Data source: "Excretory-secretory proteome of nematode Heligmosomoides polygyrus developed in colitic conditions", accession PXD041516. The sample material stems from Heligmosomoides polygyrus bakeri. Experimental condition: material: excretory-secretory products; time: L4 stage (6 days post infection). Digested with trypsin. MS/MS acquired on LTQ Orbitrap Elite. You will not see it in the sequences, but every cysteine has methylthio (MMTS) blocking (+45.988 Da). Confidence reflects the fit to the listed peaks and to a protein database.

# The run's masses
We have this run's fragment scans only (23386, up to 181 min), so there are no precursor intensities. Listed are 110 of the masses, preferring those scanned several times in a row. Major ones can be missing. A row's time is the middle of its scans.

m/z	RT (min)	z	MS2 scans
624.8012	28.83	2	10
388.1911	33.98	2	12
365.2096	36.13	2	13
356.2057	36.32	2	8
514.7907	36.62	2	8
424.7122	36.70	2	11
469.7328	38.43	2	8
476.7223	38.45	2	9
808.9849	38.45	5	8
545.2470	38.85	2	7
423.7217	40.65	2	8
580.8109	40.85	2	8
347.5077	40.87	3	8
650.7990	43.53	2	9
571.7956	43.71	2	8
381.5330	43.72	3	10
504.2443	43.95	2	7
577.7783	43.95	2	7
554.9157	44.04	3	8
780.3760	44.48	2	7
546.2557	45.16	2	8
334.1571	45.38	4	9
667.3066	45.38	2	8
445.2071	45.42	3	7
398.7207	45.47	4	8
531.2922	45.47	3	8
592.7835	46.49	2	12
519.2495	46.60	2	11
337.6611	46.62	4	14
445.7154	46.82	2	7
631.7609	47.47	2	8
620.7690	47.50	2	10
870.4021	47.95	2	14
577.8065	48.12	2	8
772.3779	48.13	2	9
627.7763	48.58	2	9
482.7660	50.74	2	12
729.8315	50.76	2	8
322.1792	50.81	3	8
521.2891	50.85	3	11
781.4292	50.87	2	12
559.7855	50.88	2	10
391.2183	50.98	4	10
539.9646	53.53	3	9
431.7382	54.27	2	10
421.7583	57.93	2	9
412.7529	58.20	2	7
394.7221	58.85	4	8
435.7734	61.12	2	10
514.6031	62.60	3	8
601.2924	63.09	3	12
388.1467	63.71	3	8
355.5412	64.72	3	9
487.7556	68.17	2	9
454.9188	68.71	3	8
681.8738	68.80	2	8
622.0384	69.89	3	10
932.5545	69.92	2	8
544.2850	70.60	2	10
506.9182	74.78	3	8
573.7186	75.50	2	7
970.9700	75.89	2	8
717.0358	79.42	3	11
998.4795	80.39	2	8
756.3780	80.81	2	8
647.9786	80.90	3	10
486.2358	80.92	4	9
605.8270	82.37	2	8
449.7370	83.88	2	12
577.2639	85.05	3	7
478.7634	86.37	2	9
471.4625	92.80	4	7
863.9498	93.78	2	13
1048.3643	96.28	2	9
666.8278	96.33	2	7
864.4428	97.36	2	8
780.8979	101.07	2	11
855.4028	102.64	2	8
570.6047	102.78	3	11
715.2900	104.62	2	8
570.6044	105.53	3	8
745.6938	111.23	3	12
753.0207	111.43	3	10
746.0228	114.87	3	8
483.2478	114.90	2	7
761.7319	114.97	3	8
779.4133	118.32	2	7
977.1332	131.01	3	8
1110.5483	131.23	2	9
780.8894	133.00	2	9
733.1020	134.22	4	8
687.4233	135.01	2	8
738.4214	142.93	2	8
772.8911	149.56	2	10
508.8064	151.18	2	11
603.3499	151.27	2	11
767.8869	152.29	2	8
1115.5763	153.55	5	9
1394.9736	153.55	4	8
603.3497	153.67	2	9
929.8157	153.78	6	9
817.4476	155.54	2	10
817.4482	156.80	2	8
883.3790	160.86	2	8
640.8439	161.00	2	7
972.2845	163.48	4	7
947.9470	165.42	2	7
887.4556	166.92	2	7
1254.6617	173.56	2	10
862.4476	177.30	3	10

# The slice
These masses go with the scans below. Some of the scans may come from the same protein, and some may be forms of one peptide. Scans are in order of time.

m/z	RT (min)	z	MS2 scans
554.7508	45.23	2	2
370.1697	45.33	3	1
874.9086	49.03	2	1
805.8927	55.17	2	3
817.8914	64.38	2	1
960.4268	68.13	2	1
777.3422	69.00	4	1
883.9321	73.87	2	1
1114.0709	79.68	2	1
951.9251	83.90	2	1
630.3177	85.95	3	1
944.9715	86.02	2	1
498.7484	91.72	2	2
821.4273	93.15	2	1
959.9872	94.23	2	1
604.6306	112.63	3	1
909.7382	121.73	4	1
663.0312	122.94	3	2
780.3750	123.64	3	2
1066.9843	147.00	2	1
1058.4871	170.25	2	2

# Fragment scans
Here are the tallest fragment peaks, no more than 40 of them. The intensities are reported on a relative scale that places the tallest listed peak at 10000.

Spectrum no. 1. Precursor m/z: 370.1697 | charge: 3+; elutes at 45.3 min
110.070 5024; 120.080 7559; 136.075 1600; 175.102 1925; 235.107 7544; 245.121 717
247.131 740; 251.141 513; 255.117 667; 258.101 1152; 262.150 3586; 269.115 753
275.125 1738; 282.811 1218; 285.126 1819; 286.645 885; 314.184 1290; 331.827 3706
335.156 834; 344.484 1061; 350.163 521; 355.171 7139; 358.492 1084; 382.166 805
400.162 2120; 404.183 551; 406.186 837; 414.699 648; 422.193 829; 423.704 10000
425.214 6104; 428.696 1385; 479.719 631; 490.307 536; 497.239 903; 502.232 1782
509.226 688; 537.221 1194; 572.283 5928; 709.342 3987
Labelled peaks: 110.070: immonium H; 120.080: immonium F; 136.075: immonium Y; 235.107: a(2); 245.121: y(2)-NH3; 247.131: int. HH-CO; 262.150: y(2); 269.115: b(4)²⁺; 275.125: int. HH; 286.645: y(4)²⁺; 331.827: y(7)³⁺; 355.171: y(5)²⁺; 400.162: b(3); 414.699: y(6)-H2O²⁺; 422.193: int. FHH; 423.704: y(6)²⁺; 425.214: y(3); 497.239: y(7)²⁺; 509.226: a(4); 537.221: b(4); 572.283: y(4); 709.342: y(5)
Top candidate: DFHHFYSR
Confidence: confident, 99%
Competing matches: n/a
From: SCP domain-containing protein (HPBE_LOCUS11765, A0A183FUB7)

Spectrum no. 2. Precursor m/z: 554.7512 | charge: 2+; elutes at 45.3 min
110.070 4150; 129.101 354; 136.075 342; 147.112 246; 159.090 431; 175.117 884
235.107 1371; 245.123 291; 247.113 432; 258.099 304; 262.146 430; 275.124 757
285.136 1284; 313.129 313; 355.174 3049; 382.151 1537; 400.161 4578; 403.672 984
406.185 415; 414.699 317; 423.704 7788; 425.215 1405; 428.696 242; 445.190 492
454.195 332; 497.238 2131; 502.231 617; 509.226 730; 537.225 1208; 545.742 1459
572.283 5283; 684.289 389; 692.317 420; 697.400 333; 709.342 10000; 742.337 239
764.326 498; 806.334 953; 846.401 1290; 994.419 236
The same neutral mass as scan 1, in a different charge state and at about the same time. Shared peaks include that scan's b(3), b(4), y(3), y(4), y(5), y(5)²⁺, y(6)²⁺ and y(7)²⁺.
Labelled peaks: 110.070: immonium H; 136.075: immonium Y; 175.117: y(1); 235.107: a(2); 245.123: y(2)-NH3; 275.124: int. HH; 285.136: int. FH; 355.174: y(5)²⁺; 382.151: b(3)-H2O; 400.161: b(3); 414.699: y(6)-H2O²⁺; 423.704: y(6)²⁺; 425.215: y(3); 497.238: y(7)²⁺; 509.226: a(4); 537.225: b(4); 545.742: prec-H2O²⁺; 572.283: y(4); 684.289: b(5); 692.317: y(5)-NH3; 709.342: y(5); 846.401: y(6)
Top candidate: DFHHFYSR
Confidence: confident, 99%
Competing matches: n/a
From: SCP domain-containing protein (HPBE_LOCUS11765, A0A183FUB7)

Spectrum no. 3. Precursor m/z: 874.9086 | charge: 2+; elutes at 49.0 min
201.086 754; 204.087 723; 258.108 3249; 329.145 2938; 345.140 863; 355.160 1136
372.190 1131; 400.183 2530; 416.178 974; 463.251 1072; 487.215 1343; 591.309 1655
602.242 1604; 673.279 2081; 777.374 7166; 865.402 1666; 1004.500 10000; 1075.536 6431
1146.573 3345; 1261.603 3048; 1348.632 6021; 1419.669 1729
Labelled peaks: 201.086: int. EA; 258.108: b(3); 329.145: b(4); 345.140: int. AASD; 372.190: a(5); 400.183: b(5); 463.251: y(5); 487.215: b(6); 591.309: y(7); 602.242: b(7); 673.279: b(8); 777.374: y(9); 865.402: prec-H2O²⁺; 1004.500: y(12); 1075.536: y(13); 1146.573: y(14); 1261.603: y(15); 1348.632: y(16); 1419.669: y(17)
Top candidate: AGEAASDAAGAVGEGASSAAK isolated at M+1
Confidence: confident, 99%
Competing matches: n/a
From: Senescence domain-containing protein (HPBE_LOCUS5590, A0A3P7XHG9)

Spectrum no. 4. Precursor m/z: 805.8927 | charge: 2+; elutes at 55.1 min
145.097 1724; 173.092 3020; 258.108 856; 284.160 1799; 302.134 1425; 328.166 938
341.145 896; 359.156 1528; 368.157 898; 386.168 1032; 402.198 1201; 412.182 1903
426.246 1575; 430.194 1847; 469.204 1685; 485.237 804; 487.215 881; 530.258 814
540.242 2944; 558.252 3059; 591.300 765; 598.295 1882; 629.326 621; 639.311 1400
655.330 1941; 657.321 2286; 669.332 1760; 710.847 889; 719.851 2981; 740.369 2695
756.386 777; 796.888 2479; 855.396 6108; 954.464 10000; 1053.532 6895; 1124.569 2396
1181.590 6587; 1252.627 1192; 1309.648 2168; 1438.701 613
Labelled peaks: 145.097: a(2); 173.092: b(2); 258.108: int. AEG; 302.134: b(3); 341.145: b(4)-H2O; 359.156: b(4); 402.198: a(5); 412.182: b(5)-H2O; 426.246: y(4); 430.194: b(5); 469.204: b(6)-H2O; 487.215: b(6); 530.258: a(7); 540.242: b(7)-H2O; 558.252: b(7); 591.300: y(13)²⁺; 598.295: y(6); 629.326: a(8); 639.311: b(8)-H2O; 655.330: y(15)²⁺; 657.321: b(8); 669.332: y(7); 710.847: y(16)-H2O²⁺; 719.851: y(16)²⁺; 740.369: y(8); 756.386: b(9); 796.888: prec-H2O²⁺; 855.396: y(9); 954.464: y(10); 1053.532: y(11); 1124.569: y(12); 1181.590: y(13); 1252.627: y(14); 1309.648: y(15); 1438.701: y(16)
Top candidate: TAEGAGAVVDAAGDAAHK
Confidence: confident, 99%
Competing matches: n/a
From: Senescence domain-containing protein (HPBE_LOCUS5590, A0A3P7XHG9)

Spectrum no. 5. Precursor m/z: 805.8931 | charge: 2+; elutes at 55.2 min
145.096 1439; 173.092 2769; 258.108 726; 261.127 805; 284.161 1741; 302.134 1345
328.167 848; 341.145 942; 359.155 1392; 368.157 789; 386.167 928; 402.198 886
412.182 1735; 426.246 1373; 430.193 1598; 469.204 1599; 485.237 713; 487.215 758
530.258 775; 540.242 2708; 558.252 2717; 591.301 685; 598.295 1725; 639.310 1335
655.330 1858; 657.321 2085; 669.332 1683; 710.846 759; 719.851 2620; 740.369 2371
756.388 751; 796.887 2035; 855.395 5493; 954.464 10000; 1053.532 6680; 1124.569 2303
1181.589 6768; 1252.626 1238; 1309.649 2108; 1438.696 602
The same precursor as scan 4 and at about the same time. Recurring here: scan 4's y(12), y(13), y(13)²⁺, y(14), y(15), y(15)²⁺, y(16) and y(16)²⁺.
Labelled peaks: 145.096: a(2); 173.092: b(2); 258.108: int. AEG; 302.134: b(3); 341.145: b(4)-H2O; 359.155: b(4); 402.198: a(5); 412.182: b(5)-H2O; 426.246: y(4); 430.193: b(5); 469.204: b(6)-H2O; 487.215: b(6); 530.258: a(7); 540.242: b(7)-H2O; 558.252: b(7); 591.301: y(13)²⁺; 598.295: y(6); 639.310: b(8)-H2O; 655.330: y(15)²⁺; 657.321: b(8); 669.332: y(7); 710.846: y(16)-H2O²⁺; 719.851: y(16)²⁺; 740.369: y(8); 756.388: b(9); 796.887: prec-H2O²⁺; 855.395: y(9); 954.464: y(10); 1053.532: y(11); 1124.569: y(12); 1181.589: y(13); 1252.626: y(14); 1309.649: y(15); 1438.696: y(16)
Top candidate: TAEGAGAVVDAAGDAAHK
Confidence: confident, 99%
Competing matches: n/a
From: Senescence domain-containing protein (HPBE_LOCUS5590, A0A3P7XHG9)

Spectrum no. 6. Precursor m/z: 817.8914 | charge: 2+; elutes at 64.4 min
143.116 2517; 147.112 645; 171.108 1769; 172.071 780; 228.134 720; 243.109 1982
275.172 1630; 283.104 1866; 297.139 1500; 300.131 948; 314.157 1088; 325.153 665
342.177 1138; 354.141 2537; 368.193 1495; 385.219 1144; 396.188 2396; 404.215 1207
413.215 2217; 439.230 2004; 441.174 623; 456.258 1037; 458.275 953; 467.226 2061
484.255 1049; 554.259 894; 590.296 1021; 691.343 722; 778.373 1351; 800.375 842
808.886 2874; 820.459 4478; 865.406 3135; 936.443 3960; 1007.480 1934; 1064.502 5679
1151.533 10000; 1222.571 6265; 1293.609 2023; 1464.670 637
Labelled peaks: 143.116: a(2); 147.112: y(1); 172.071: int. GN; 228.134: b(3); 243.109: int. GNA; 275.172: y(3); 325.153: b(4)-NH3; 342.177: b(4); 385.219: a(5); 396.188: b(5)-NH3; 404.215: y(4); 413.215: b(5); 456.258: a(6); 467.226: b(6)-NH3; 484.255: b(6); 554.259: b(7)-NH3; 590.296: y(5); 691.343: y(6); 778.373: y(7); 808.886: prec-H2O²⁺; 865.406: y(8); 936.443: y(9); 1007.480: y(10); 1064.502: y(11); 1151.533: y(12); 1222.571: y(13); 1293.609: y(14); 1464.670: y(16)
Top candidate: GIGNAASGAASSTWEGAK
Confidence: confident, 99%
Competing matches: n/a
From: Senescence domain-containing protein (HPBE_LOCUS5590, A0A3P7XHG9)

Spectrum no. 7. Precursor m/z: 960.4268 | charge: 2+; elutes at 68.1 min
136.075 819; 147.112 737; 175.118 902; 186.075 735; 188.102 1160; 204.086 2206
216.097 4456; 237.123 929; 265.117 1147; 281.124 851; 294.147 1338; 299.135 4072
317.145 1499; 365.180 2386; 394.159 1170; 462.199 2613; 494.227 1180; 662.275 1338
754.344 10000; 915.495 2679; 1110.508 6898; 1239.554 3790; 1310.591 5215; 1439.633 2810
Labelled peaks: 136.075: immonium Y; 147.112: y(1); 188.102: a(2); 216.097: b(2); 237.123: int. TY-CO; 265.117: int. TY; 294.147: y(2); 299.135: b(3)-H2O; 317.145: b(3); 365.180: y(3); 394.159: int. TYE; 462.199: b(4)-H2O; 494.227: y(4); 662.275: b(6)-H2O; 754.344: y(6); 1110.508: y(10); 1239.554: y(11); 1310.591: y(12); 1439.633: y(13)
Top candidate: NTTYEAEGGELPYEAM[Oxidation]K isolated at M+1
Confidence: confident, 99%
Competing matches: n/a
From: Calponin-like protein OV9M (A0A183FUZ1)

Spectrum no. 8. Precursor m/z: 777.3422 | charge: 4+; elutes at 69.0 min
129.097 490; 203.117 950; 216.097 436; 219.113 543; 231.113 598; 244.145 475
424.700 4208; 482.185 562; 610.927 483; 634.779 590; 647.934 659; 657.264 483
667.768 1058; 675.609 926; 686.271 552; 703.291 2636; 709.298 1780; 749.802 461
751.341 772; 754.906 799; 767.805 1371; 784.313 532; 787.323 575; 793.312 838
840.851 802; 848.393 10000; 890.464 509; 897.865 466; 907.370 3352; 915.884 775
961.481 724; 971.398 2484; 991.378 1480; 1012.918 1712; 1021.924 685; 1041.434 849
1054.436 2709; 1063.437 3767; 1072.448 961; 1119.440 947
Labelled peaks: 216.097: int. SQ; 231.113: b(2); 424.700: y(8)²⁺; 647.934: b(17)³⁺; 657.264: b(6); 749.802: b(13)²⁺; 751.341: y(7); 784.313: b(14)-H2O²⁺; 793.312: b(14)²⁺; 840.851: b(15)-H2O²⁺; 848.393: y(8); 907.370: b(16)²⁺; 961.481: y(9); 971.398: b(17)²⁺; 1012.918: b(18)-H2O²⁺; 1021.924: b(18)²⁺; 1063.437: b(19)-H2O²⁺; 1072.448: b(19)²⁺
Top candidate: MVDSSHPEYDHEASIDQTTIPSQMGSNK isolated at M+2
Confidence: fairly confident, 90%
Competing matches: n/a
From: Calponin-like protein OV9M (A0A183FUZ1)

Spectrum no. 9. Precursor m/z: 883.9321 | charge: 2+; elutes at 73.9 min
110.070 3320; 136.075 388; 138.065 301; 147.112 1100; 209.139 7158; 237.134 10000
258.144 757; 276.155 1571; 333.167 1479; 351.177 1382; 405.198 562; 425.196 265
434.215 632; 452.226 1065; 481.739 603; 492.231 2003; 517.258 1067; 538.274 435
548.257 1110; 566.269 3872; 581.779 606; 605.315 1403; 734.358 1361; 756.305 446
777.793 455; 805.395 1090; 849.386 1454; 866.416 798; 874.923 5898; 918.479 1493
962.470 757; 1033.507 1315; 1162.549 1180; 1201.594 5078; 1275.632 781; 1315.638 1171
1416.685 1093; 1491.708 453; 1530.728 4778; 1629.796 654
Labelled peaks: 110.070: immonium H; 147.112: y(1); 209.139: a(2); 237.134: b(2); 258.144: y(2)-H2O; 276.155: y(2); 333.167: b(3)-H2O; 351.177: b(3); 405.198: y(3); 425.196: b(8)²⁺; 434.215: b(4)-H2O; 452.226: b(4); 481.739: b(9)²⁺; 492.231: y(4); 517.258: b(10)²⁺; 538.274: a(5); 548.257: b(5)-H2O; 566.269: b(5); 581.779: b(11)²⁺; 605.315: y(5); 734.358: b(7); 805.395: y(7); 849.386: b(8); 874.923: prec-H2O²⁺; 918.479: y(8); 962.470: b(9); 1033.507: b(10); 1162.549: b(11); 1201.594: y(11); 1275.632: b(12); 1315.638: y(12); 1416.685: y(13); 1491.708: b(14); 1530.728: y(14); 1629.796: y(15)
Top candidate: HVNTNPADLAELSEEK
Confidence: confident, 99%
Competing matches: n/a
From: Calponin-like protein OV9M (A0A183FUZ1)

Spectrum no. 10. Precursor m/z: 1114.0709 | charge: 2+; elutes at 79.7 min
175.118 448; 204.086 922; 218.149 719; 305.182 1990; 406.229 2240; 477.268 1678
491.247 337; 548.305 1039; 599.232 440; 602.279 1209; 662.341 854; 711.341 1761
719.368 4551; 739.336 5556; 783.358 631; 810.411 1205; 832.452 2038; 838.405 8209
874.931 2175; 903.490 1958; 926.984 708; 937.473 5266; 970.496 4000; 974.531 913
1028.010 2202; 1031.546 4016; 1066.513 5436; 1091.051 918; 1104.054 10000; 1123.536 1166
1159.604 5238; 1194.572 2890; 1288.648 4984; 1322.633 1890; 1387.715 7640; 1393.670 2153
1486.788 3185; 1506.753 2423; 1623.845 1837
Labelled peaks: 218.149: y(2); 305.182: y(3); 406.229: y(4); 477.268: y(5); 548.305: y(6); 602.279: b(6); 662.341: y(7); 711.341: a(7); 719.368: y(8); 739.336: b(7); 810.411: a(8); 832.452: y(9); 838.405: b(8); 874.931: b(19)²⁺; 903.490: y(10); 926.984: y(20)²⁺; 937.473: b(9); 970.496: y(21)²⁺; 974.531: y(11); 1028.010: y(22)²⁺; 1031.546: y(12); 1066.513: b(10); 1104.054: prec-H2O²⁺; 1123.536: b(11); 1159.604: y(14); 1194.572: b(12); 1288.648: y(15); 1322.633: b(14); 1387.715: y(16); 1393.670: b(15); 1486.788: y(17); 1506.753: b(16); 1623.845: y(18)
Top candidate: VADSTQHVVEGAGAAIGNAATSAK isolated at M+2
Confidence: fairly confident, 90%
Competing matches: n/a
From: Senescence domain-containing protein (HPBE_LOCUS5590, A0A3P7XHG9)

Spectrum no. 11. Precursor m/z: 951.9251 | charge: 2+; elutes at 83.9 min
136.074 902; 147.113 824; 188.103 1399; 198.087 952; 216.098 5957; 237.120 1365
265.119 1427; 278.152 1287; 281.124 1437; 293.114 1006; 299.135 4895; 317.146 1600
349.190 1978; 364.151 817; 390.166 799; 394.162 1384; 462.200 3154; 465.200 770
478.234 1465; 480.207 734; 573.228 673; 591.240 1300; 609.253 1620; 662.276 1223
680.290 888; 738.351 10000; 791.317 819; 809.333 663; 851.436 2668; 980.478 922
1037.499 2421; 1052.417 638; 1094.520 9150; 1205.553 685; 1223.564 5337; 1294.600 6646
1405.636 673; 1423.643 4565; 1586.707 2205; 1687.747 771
Labelled peaks: 136.074: immonium Y; 147.113: y(1); 188.103: a(2); 198.087: b(2)-H2O; 216.098: b(2); 265.119: int. TY; 278.152: y(2); 293.114: int. YE; 299.135: b(3)-H2O; 317.146: b(3); 349.190: y(3); 364.151: int. YEA; 390.166: int. PYE; 394.162: int. TYE; 462.200: b(4)-H2O; 465.200: int. TYEA; 478.234: y(4); 480.207: b(4); 591.240: b(5)-H2O; 609.253: b(5); 662.276: b(6)-H2O; 680.290: b(6); 738.351: y(6); 791.317: b(7)-H2O; 809.333: b(7); 851.436: y(7); 980.478: y(8); 1037.499: y(9); 1052.417: b(10); 1094.520: y(10); 1205.553: y(11)-H2O; 1223.564: y(11); 1294.600: y(12); 1405.636: y(13)-H2O; 1423.643: y(13); 1586.707: y(14); 1687.747: y(15)
Top candidate: NTTYEAEGGELPYEAMK
Confidence: confident, 99%
Competing matches: n/a
From: Calponin-like protein OV9M (A0A183FUZ1)

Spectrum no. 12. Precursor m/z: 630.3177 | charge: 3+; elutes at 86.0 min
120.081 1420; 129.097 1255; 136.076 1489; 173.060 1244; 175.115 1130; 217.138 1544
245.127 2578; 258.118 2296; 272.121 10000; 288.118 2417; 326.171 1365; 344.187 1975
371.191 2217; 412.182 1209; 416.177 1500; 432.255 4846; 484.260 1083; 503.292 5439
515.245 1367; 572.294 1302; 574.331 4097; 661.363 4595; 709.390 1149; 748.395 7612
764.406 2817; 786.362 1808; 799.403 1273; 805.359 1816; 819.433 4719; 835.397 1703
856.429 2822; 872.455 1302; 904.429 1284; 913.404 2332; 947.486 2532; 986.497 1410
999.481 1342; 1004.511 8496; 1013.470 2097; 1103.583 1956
Labelled peaks: 272.121: b(3); 371.191: b(4); 432.255: y(4); 503.292: y(5); 574.331: y(6); 661.363: y(7); 748.395: y(8); 786.362: b(9); 819.433: y(9); 872.455: y(10)-H2O; 947.486: y(11); 986.497: y(12)-H2O; 999.481: b(12); 1004.511: y(12); 1103.583: y(13)
Top candidate: DGVVSAGEAVGGAASSAAGTVR
Confidence: confident, 99%
Competing matches: n/a
From: Senescence domain-containing protein (HPBE_LOCUS5590, A0A3P7XHG9)

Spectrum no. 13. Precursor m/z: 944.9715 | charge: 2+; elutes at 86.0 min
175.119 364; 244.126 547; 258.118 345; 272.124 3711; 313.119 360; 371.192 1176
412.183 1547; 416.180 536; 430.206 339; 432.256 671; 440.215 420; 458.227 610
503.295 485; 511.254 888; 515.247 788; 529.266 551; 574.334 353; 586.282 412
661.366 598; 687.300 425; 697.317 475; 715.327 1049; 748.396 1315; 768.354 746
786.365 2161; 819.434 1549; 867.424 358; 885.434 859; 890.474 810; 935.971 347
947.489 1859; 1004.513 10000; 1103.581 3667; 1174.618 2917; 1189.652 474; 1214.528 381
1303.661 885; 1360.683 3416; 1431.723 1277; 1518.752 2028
The same neutral mass as scan 12, in a different charge state and at about the same time. Shared peaks include that scan's y(5), y(6), y(7), y(8), y(9), y(11), y(12) and y(13).
Labelled peaks: 175.119: y(1); 244.126: a(3); 272.124: b(3); 371.192: b(4); 432.256: y(4); 440.215: b(5)-H2O; 458.227: b(5); 503.295: y(5); 511.254: b(6)-H2O; 529.266: b(6); 574.334: y(6); 586.282: b(7); 661.366: y(7); 697.317: b(8)-H2O; 715.327: b(8); 748.396: y(8); 768.354: b(9)-H2O; 786.365: b(9); 819.434: y(9); 867.424: b(10)-H2O; 885.434: b(10); 890.474: y(10); 935.971: prec-H2O²⁺; 947.489: y(11); 1004.513: y(12); 1103.581: y(13); 1174.618: y(14); 1303.661: y(15); 1360.683: y(16); 1431.723: y(17); 1518.752: y(18)
Top candidate: DGVVSAGEAVGGAASSAAGTVR
Confidence: confident, 99%
Competing matches: n/a
From: Senescence domain-containing protein (HPBE_LOCUS5590, A0A3P7XHG9)

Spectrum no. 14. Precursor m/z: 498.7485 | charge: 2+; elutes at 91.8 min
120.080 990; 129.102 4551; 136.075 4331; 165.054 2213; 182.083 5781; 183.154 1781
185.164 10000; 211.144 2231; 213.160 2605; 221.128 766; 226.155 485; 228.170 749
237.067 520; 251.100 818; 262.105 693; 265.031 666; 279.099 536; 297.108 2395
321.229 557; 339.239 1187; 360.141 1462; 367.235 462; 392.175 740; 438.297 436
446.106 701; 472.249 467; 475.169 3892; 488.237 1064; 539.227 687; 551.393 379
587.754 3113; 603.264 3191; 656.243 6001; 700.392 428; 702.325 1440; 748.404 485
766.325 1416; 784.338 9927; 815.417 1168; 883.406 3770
Labelled peaks: 136.075: immonium Y; 182.083: y(1); 185.164: a(2); 211.144: b(4)-NH3²⁺; 213.160: b(2); 226.155: int. KP; 228.170: int. VK; 265.031: int. CD; 279.099: y(2)-H2O; 297.108: y(2); 339.239: int. KPL; 360.141: int. PLC; 446.106: y(3); 475.169: int. PLCD; 488.237: int. KPLC; 551.393: b(5); 656.243: y(5); 700.392: b(6); 766.325: y(6)-H2O; 784.338: y(6); 815.417: b(7); 883.406: y(7)
Top candidate: IVKPLCDY
Confidence: confident, 99%
Competing matches: n/a
From: Uncharacterized protein (HPBE_LOCUS13054, A0A3P8AD34)

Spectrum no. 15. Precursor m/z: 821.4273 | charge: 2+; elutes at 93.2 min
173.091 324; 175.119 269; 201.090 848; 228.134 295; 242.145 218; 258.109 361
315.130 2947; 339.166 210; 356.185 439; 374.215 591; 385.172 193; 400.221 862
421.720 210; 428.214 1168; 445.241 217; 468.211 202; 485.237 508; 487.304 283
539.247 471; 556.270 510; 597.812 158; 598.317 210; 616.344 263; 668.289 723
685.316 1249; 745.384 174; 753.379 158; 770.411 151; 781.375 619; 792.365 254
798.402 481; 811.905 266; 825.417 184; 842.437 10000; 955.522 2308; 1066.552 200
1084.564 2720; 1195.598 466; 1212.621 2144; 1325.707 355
Labelled peaks: 173.091: a(2); 175.119: y(1); 201.090: b(2); 228.134: int. NL; 258.109: int. QE; 315.130: b(3); 374.215: y(3); 400.221: a(4); 421.720: y(7)²⁺; 428.214: b(4); 485.237: int. ENLQ; 539.247: b(5)-NH3; 556.270: b(5); 597.812: y(10)-H2O²⁺; 598.317: y(10)-H2O²⁺ 13C; 616.344: y(5); 668.289: b(6)-NH3; 685.316: b(6); 745.384: y(6); 781.375: b(7)-NH3; 798.402: b(7); 811.905: prec-NH3²⁺; 825.417: y(7)-NH3; 842.437: y(7); 955.522: y(8); 1066.552: y(9)-H2O; 1084.564: y(9); 1195.598: y(10)-NH3; 1212.621: y(10); 1325.707: y(11)
Top candidate: AENLQEIPEEIAQR isolated at M+2
Confidence: fairly confident, 90%
Competing matches: n/a
From: Calponin-like protein OV9M (A0A183FUZ1)

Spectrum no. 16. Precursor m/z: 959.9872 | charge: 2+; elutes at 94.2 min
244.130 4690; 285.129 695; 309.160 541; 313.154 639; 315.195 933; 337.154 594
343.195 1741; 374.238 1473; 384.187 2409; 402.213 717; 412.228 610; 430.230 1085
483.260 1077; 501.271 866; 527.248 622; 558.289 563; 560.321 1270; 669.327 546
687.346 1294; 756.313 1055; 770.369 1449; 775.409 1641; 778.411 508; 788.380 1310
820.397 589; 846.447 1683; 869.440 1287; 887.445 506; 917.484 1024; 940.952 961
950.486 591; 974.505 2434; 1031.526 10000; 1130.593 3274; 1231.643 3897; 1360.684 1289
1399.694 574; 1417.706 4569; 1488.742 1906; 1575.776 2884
Labelled peaks: 244.130: b(3); 343.195: b(4); 374.238: y(4); 430.230: b(5); 483.260: b(6)-H2O; 501.271: b(6); 558.289: b(7); 560.321: y(5); 770.369: b(9)-H2O; 775.409: y(8); 788.380: b(9); 846.447: y(9); 869.440: b(10)-H2O; 887.445: b(10); 917.484: y(10); 950.486: prec-H2O²⁺; 974.505: y(11); 1031.526: y(12); 1130.593: y(13); 1231.643: y(14); 1360.684: y(15); 1399.694: y(16)-H2O; 1417.706: y(16); 1488.742: y(17); 1575.776: y(18)
Top candidate: SGVVSAGETVGGAASGAWGAVK isolated at M+1
Confidence: confident, 99%
Competing matches: n/a
From: Senescence domain-containing protein (HPBE_LOCUS5590, A0A3P7XHG9)

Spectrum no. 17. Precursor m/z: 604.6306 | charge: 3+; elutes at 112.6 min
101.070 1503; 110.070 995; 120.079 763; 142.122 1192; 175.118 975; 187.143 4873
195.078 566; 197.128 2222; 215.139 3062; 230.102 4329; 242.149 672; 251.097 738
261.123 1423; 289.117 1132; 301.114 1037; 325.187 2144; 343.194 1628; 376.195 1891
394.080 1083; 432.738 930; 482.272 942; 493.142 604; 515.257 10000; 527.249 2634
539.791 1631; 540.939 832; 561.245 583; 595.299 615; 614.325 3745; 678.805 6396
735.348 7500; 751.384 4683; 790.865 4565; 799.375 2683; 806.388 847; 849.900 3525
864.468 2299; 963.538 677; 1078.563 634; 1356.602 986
Labelled peaks: 101.070: immonium Q; 110.070: immonium H; 175.118: y(1); 187.143: a(2); 197.128: b(2)-H2O; 215.139: b(2); 242.149: int. QL; 325.187: b(3)-H2O; 343.194: b(3); 376.195: y(6)²⁺; 432.738: y(7)²⁺; 482.272: y(8)²⁺; 493.142: int. CEDV; 515.257: y(4); 595.299: y(10)-H2O²⁺; 614.325: y(5); 678.805: y(11)²⁺; 735.348: y(12)²⁺; 751.384: y(6); 790.865: y(13)-NH3²⁺; 799.375: y(13)²⁺; 849.900: y(14)²⁺; 864.468: y(7); 963.538: y(8); 1078.563: y(9); 1356.602: y(11)
Top candidate: ITQLCEDVLHVPNER
Confidence: confident, 99%
Competing matches: n/a
From: Helicase ATP-binding domain-containing protein (HPBE_LOCUS13690, A0A183FYG8)

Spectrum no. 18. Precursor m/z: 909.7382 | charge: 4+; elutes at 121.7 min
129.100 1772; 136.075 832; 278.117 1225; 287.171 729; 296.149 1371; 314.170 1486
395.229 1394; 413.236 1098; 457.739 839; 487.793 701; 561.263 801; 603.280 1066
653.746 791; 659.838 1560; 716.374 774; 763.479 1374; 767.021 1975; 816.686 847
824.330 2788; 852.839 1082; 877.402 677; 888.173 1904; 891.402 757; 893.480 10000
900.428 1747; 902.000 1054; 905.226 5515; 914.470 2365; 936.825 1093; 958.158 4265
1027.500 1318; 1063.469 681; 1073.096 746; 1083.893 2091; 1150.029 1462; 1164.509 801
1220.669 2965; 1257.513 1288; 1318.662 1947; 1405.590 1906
Labelled peaks: -
Top candidate: unknown

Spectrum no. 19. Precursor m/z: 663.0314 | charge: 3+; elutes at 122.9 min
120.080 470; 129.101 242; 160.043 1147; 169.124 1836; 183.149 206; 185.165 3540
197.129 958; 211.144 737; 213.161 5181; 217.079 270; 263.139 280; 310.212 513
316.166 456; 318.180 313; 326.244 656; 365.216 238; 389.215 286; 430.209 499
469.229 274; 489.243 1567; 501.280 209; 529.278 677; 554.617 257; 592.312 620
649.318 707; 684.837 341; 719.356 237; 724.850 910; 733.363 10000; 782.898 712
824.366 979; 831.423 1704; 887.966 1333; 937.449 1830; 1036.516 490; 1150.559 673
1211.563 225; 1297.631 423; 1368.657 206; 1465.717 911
Labelled peaks: -
Top candidate: not identified

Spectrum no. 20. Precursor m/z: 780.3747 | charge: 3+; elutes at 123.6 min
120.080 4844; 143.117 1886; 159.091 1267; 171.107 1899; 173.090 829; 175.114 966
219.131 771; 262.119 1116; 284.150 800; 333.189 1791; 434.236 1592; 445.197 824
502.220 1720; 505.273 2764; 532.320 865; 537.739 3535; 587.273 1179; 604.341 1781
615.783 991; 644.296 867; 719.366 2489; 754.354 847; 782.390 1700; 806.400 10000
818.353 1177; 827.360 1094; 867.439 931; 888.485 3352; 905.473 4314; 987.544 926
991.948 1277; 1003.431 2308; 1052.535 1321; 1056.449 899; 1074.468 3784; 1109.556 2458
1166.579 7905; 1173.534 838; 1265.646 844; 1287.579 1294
Labelled peaks: 120.080: immonium F; 143.117: a(2); 173.090: int. AT; 262.119: int. GGF; 333.189: y(3); 434.236: y(4); 505.273: y(5); 604.341: y(6); 719.366: y(7); 806.400: y(8); 818.353: b(9); 905.473: y(9); 1003.431: b(11); 1052.535: y(10); 1056.449: b(12)-H2O; 1074.468: b(12); 1109.556: y(11); 1166.579: y(12); 1173.534: b(13); 1265.646: y(13); 1287.579: b(15)
Top candidate: AVGDTTSDAANAVGGFVSDVATGTR
Confidence: confident, 99%
Competing matches: n/a
From: Senescence domain-containing protein (HPBE_LOCUS5590, A0A3P7XHG9)

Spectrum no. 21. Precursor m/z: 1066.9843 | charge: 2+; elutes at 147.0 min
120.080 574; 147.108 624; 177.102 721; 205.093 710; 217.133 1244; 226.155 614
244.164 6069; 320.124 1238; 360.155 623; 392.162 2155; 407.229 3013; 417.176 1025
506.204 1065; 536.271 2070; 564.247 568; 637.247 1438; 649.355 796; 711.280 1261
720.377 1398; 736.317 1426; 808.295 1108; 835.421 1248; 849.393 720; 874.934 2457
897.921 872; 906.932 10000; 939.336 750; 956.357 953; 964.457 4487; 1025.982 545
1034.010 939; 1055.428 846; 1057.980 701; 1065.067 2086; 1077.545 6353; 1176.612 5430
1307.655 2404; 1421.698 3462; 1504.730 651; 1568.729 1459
Labelled peaks: 120.080: immonium F; 177.102: a(2); 226.155: y(2)-H2O; 244.164: y(2); 320.124: b(3); 360.155: int. FDP; 392.162: int. PFM[Oxidation]; 407.229: y(3); 417.176: b(4); 506.204: int. PFM[Oxidation]N; 536.271: y(4); 564.247: b(5); 637.247: int. PFM[Oxidation]NM; 649.355: y(5); 711.280: b(6); 736.317: int. PFM[Oxidation]NMV; 808.295: b(7)-NH3; 835.421: y(7); 849.393: y(14)-H2O²⁺; 874.934: y(15)-CH4SO²⁺; 897.921: y(15)-H2O²⁺; 906.932: y(15)²⁺; 939.336: b(8)-NH3; 956.357: b(8); 964.457: y(8); 1055.428: b(9); 1057.980: prec-NH3²⁺; 1077.545: y(9); 1176.612: y(10); 1307.655: y(11); 1421.698: y(12); 1504.730: y(13)-CH4SO; 1568.729: y(13)
Top candidate: GFDPFM[Oxidation]NMVIEDAIEYPK isolated at M+1
Confidence: fairly confident, 90%
Competing matches: n/a
From: Small nuclear ribonucleoprotein G (HPBE_LOCUS22595, A0A183GIW7)

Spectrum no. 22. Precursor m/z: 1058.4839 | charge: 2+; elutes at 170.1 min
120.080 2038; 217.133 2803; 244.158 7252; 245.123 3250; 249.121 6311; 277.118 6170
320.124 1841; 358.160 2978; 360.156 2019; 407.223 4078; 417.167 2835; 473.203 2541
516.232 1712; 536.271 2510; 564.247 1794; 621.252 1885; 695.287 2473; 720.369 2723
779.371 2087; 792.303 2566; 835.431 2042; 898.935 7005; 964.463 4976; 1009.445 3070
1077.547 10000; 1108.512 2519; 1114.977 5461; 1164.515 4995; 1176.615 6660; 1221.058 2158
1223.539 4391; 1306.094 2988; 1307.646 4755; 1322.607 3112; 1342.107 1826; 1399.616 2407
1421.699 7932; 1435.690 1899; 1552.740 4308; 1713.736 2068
Labelled peaks: 120.080: immonium F; 320.124: b(3); 358.160: int. IED; 360.156: int. FDP; 536.271: y(4); 564.247: b(5); 621.252: int. PFMNM; 695.287: b(6); 792.303: b(7)-NH3; 898.935: y(15)²⁺; 964.463: y(8); 1077.547: y(9); 1176.615: y(10); 1307.646: y(11); 1421.699: y(12); 1552.740: y(13)
Top candidate: GFDPFMNMVIEDAIEYPK
Confidence: fairly confident, 90%
Competing matches: n/a
From: Small nuclear ribonucleoprotein G (HPBE_LOCUS22595, A0A183GIW7)

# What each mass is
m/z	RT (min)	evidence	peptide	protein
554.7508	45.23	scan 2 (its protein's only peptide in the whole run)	DFHHFYSR	SCP domain-containing protein (A0A183FUB7) (rests on one peptide)
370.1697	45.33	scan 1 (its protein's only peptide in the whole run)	DFHHFYSR	SCP domain-containing protein (A0A183FUB7) (rests on one peptide)
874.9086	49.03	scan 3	AGEAASDAAGAVGEGASSAAK isolated at M+1	Senescence domain-containing protein (A0A3P7XHG9)
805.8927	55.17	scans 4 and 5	TAEGAGAVVDAAGDAAHK	Senescence domain-containing protein (A0A3P7XHG9)
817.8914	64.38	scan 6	GIGNAASGAASSTWEGAK	Senescence domain-containing protein (A0A3P7XHG9)
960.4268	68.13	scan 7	NTTYEAEGGELPYEAM[Oxidation]K isolated at M+1	Calponin-like protein OV9M (A0A183FUZ1)
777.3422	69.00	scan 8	MVDSSHPEYDHEASIDQTTIPSQMGSNK isolated at M+2	Calponin-like protein OV9M (A0A183FUZ1)
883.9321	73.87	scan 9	HVNTNPADLAELSEEK	Calponin-like protein OV9M (A0A183FUZ1)
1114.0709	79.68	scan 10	VADSTQHVVEGAGAAIGNAATSAK isolated at M+2	Senescence domain-containing protein (A0A3P7XHG9)
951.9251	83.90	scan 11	NTTYEAEGGELPYEAMK	Calponin-like protein OV9M (A0A183FUZ1)
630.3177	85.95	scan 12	DGVVSAGEAVGGAASSAAGTVR	Senescence domain-containing protein (A0A3P7XHG9)
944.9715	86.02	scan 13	DGVVSAGEAVGGAASSAAGTVR	Senescence domain-containing protein (A0A3P7XHG9)
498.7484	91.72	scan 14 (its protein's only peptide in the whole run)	IVKPLCDY	Uncharacterized protein (A0A3P8AD34) (rests on one peptide)
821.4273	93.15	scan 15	AENLQEIPEEIAQR isolated at M+2	Calponin-like protein OV9M (A0A183FUZ1)
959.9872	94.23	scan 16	SGVVSAGETVGGAASGAWGAVK isolated at M+1	Senescence domain-containing protein (A0A3P7XHG9)
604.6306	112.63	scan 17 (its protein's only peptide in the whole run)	ITQLCEDVLHVPNER	Helicase ATP-binding domain-containing protein (A0A183FYG8) (rests on one peptide)
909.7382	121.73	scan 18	unknown	-
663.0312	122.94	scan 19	unknown	-
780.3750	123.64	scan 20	AVGDTTSDAANAVGGFVSDVATGTR	Senescence domain-containing protein (A0A3P7XHG9)
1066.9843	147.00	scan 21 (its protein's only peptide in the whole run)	GFDPFM[Oxidation]NMVIEDAIEYPK isolated at M+1	Small nuclear ribonucleoprotein G (A0A183GIW7) (rests on one peptide)
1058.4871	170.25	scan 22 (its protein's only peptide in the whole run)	GFDPFMNMVIEDAIEYPK	Small nuclear ribonucleoprotein G (A0A183GIW7) (rests on one peptide)

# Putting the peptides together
- Scans 3, 4, 5, 6, 10, 12, 13, 16 and 20: 7 peptides of Senescence domain-containing protein (HPBE_LOCUS5590, A0A3P7XHG9). These scans cover residues 314-337, 369-407, 462-483, 502-523, 630-647 and 652-676 of its 694 residues.
- Scans 7, 8, 9, 11 and 15: 4 peptides of Calponin-like protein OV9M (A0A183FUZ1). These scans cover residues 67-80, 115-130, 212-239 and 295-311 of its 441 residues.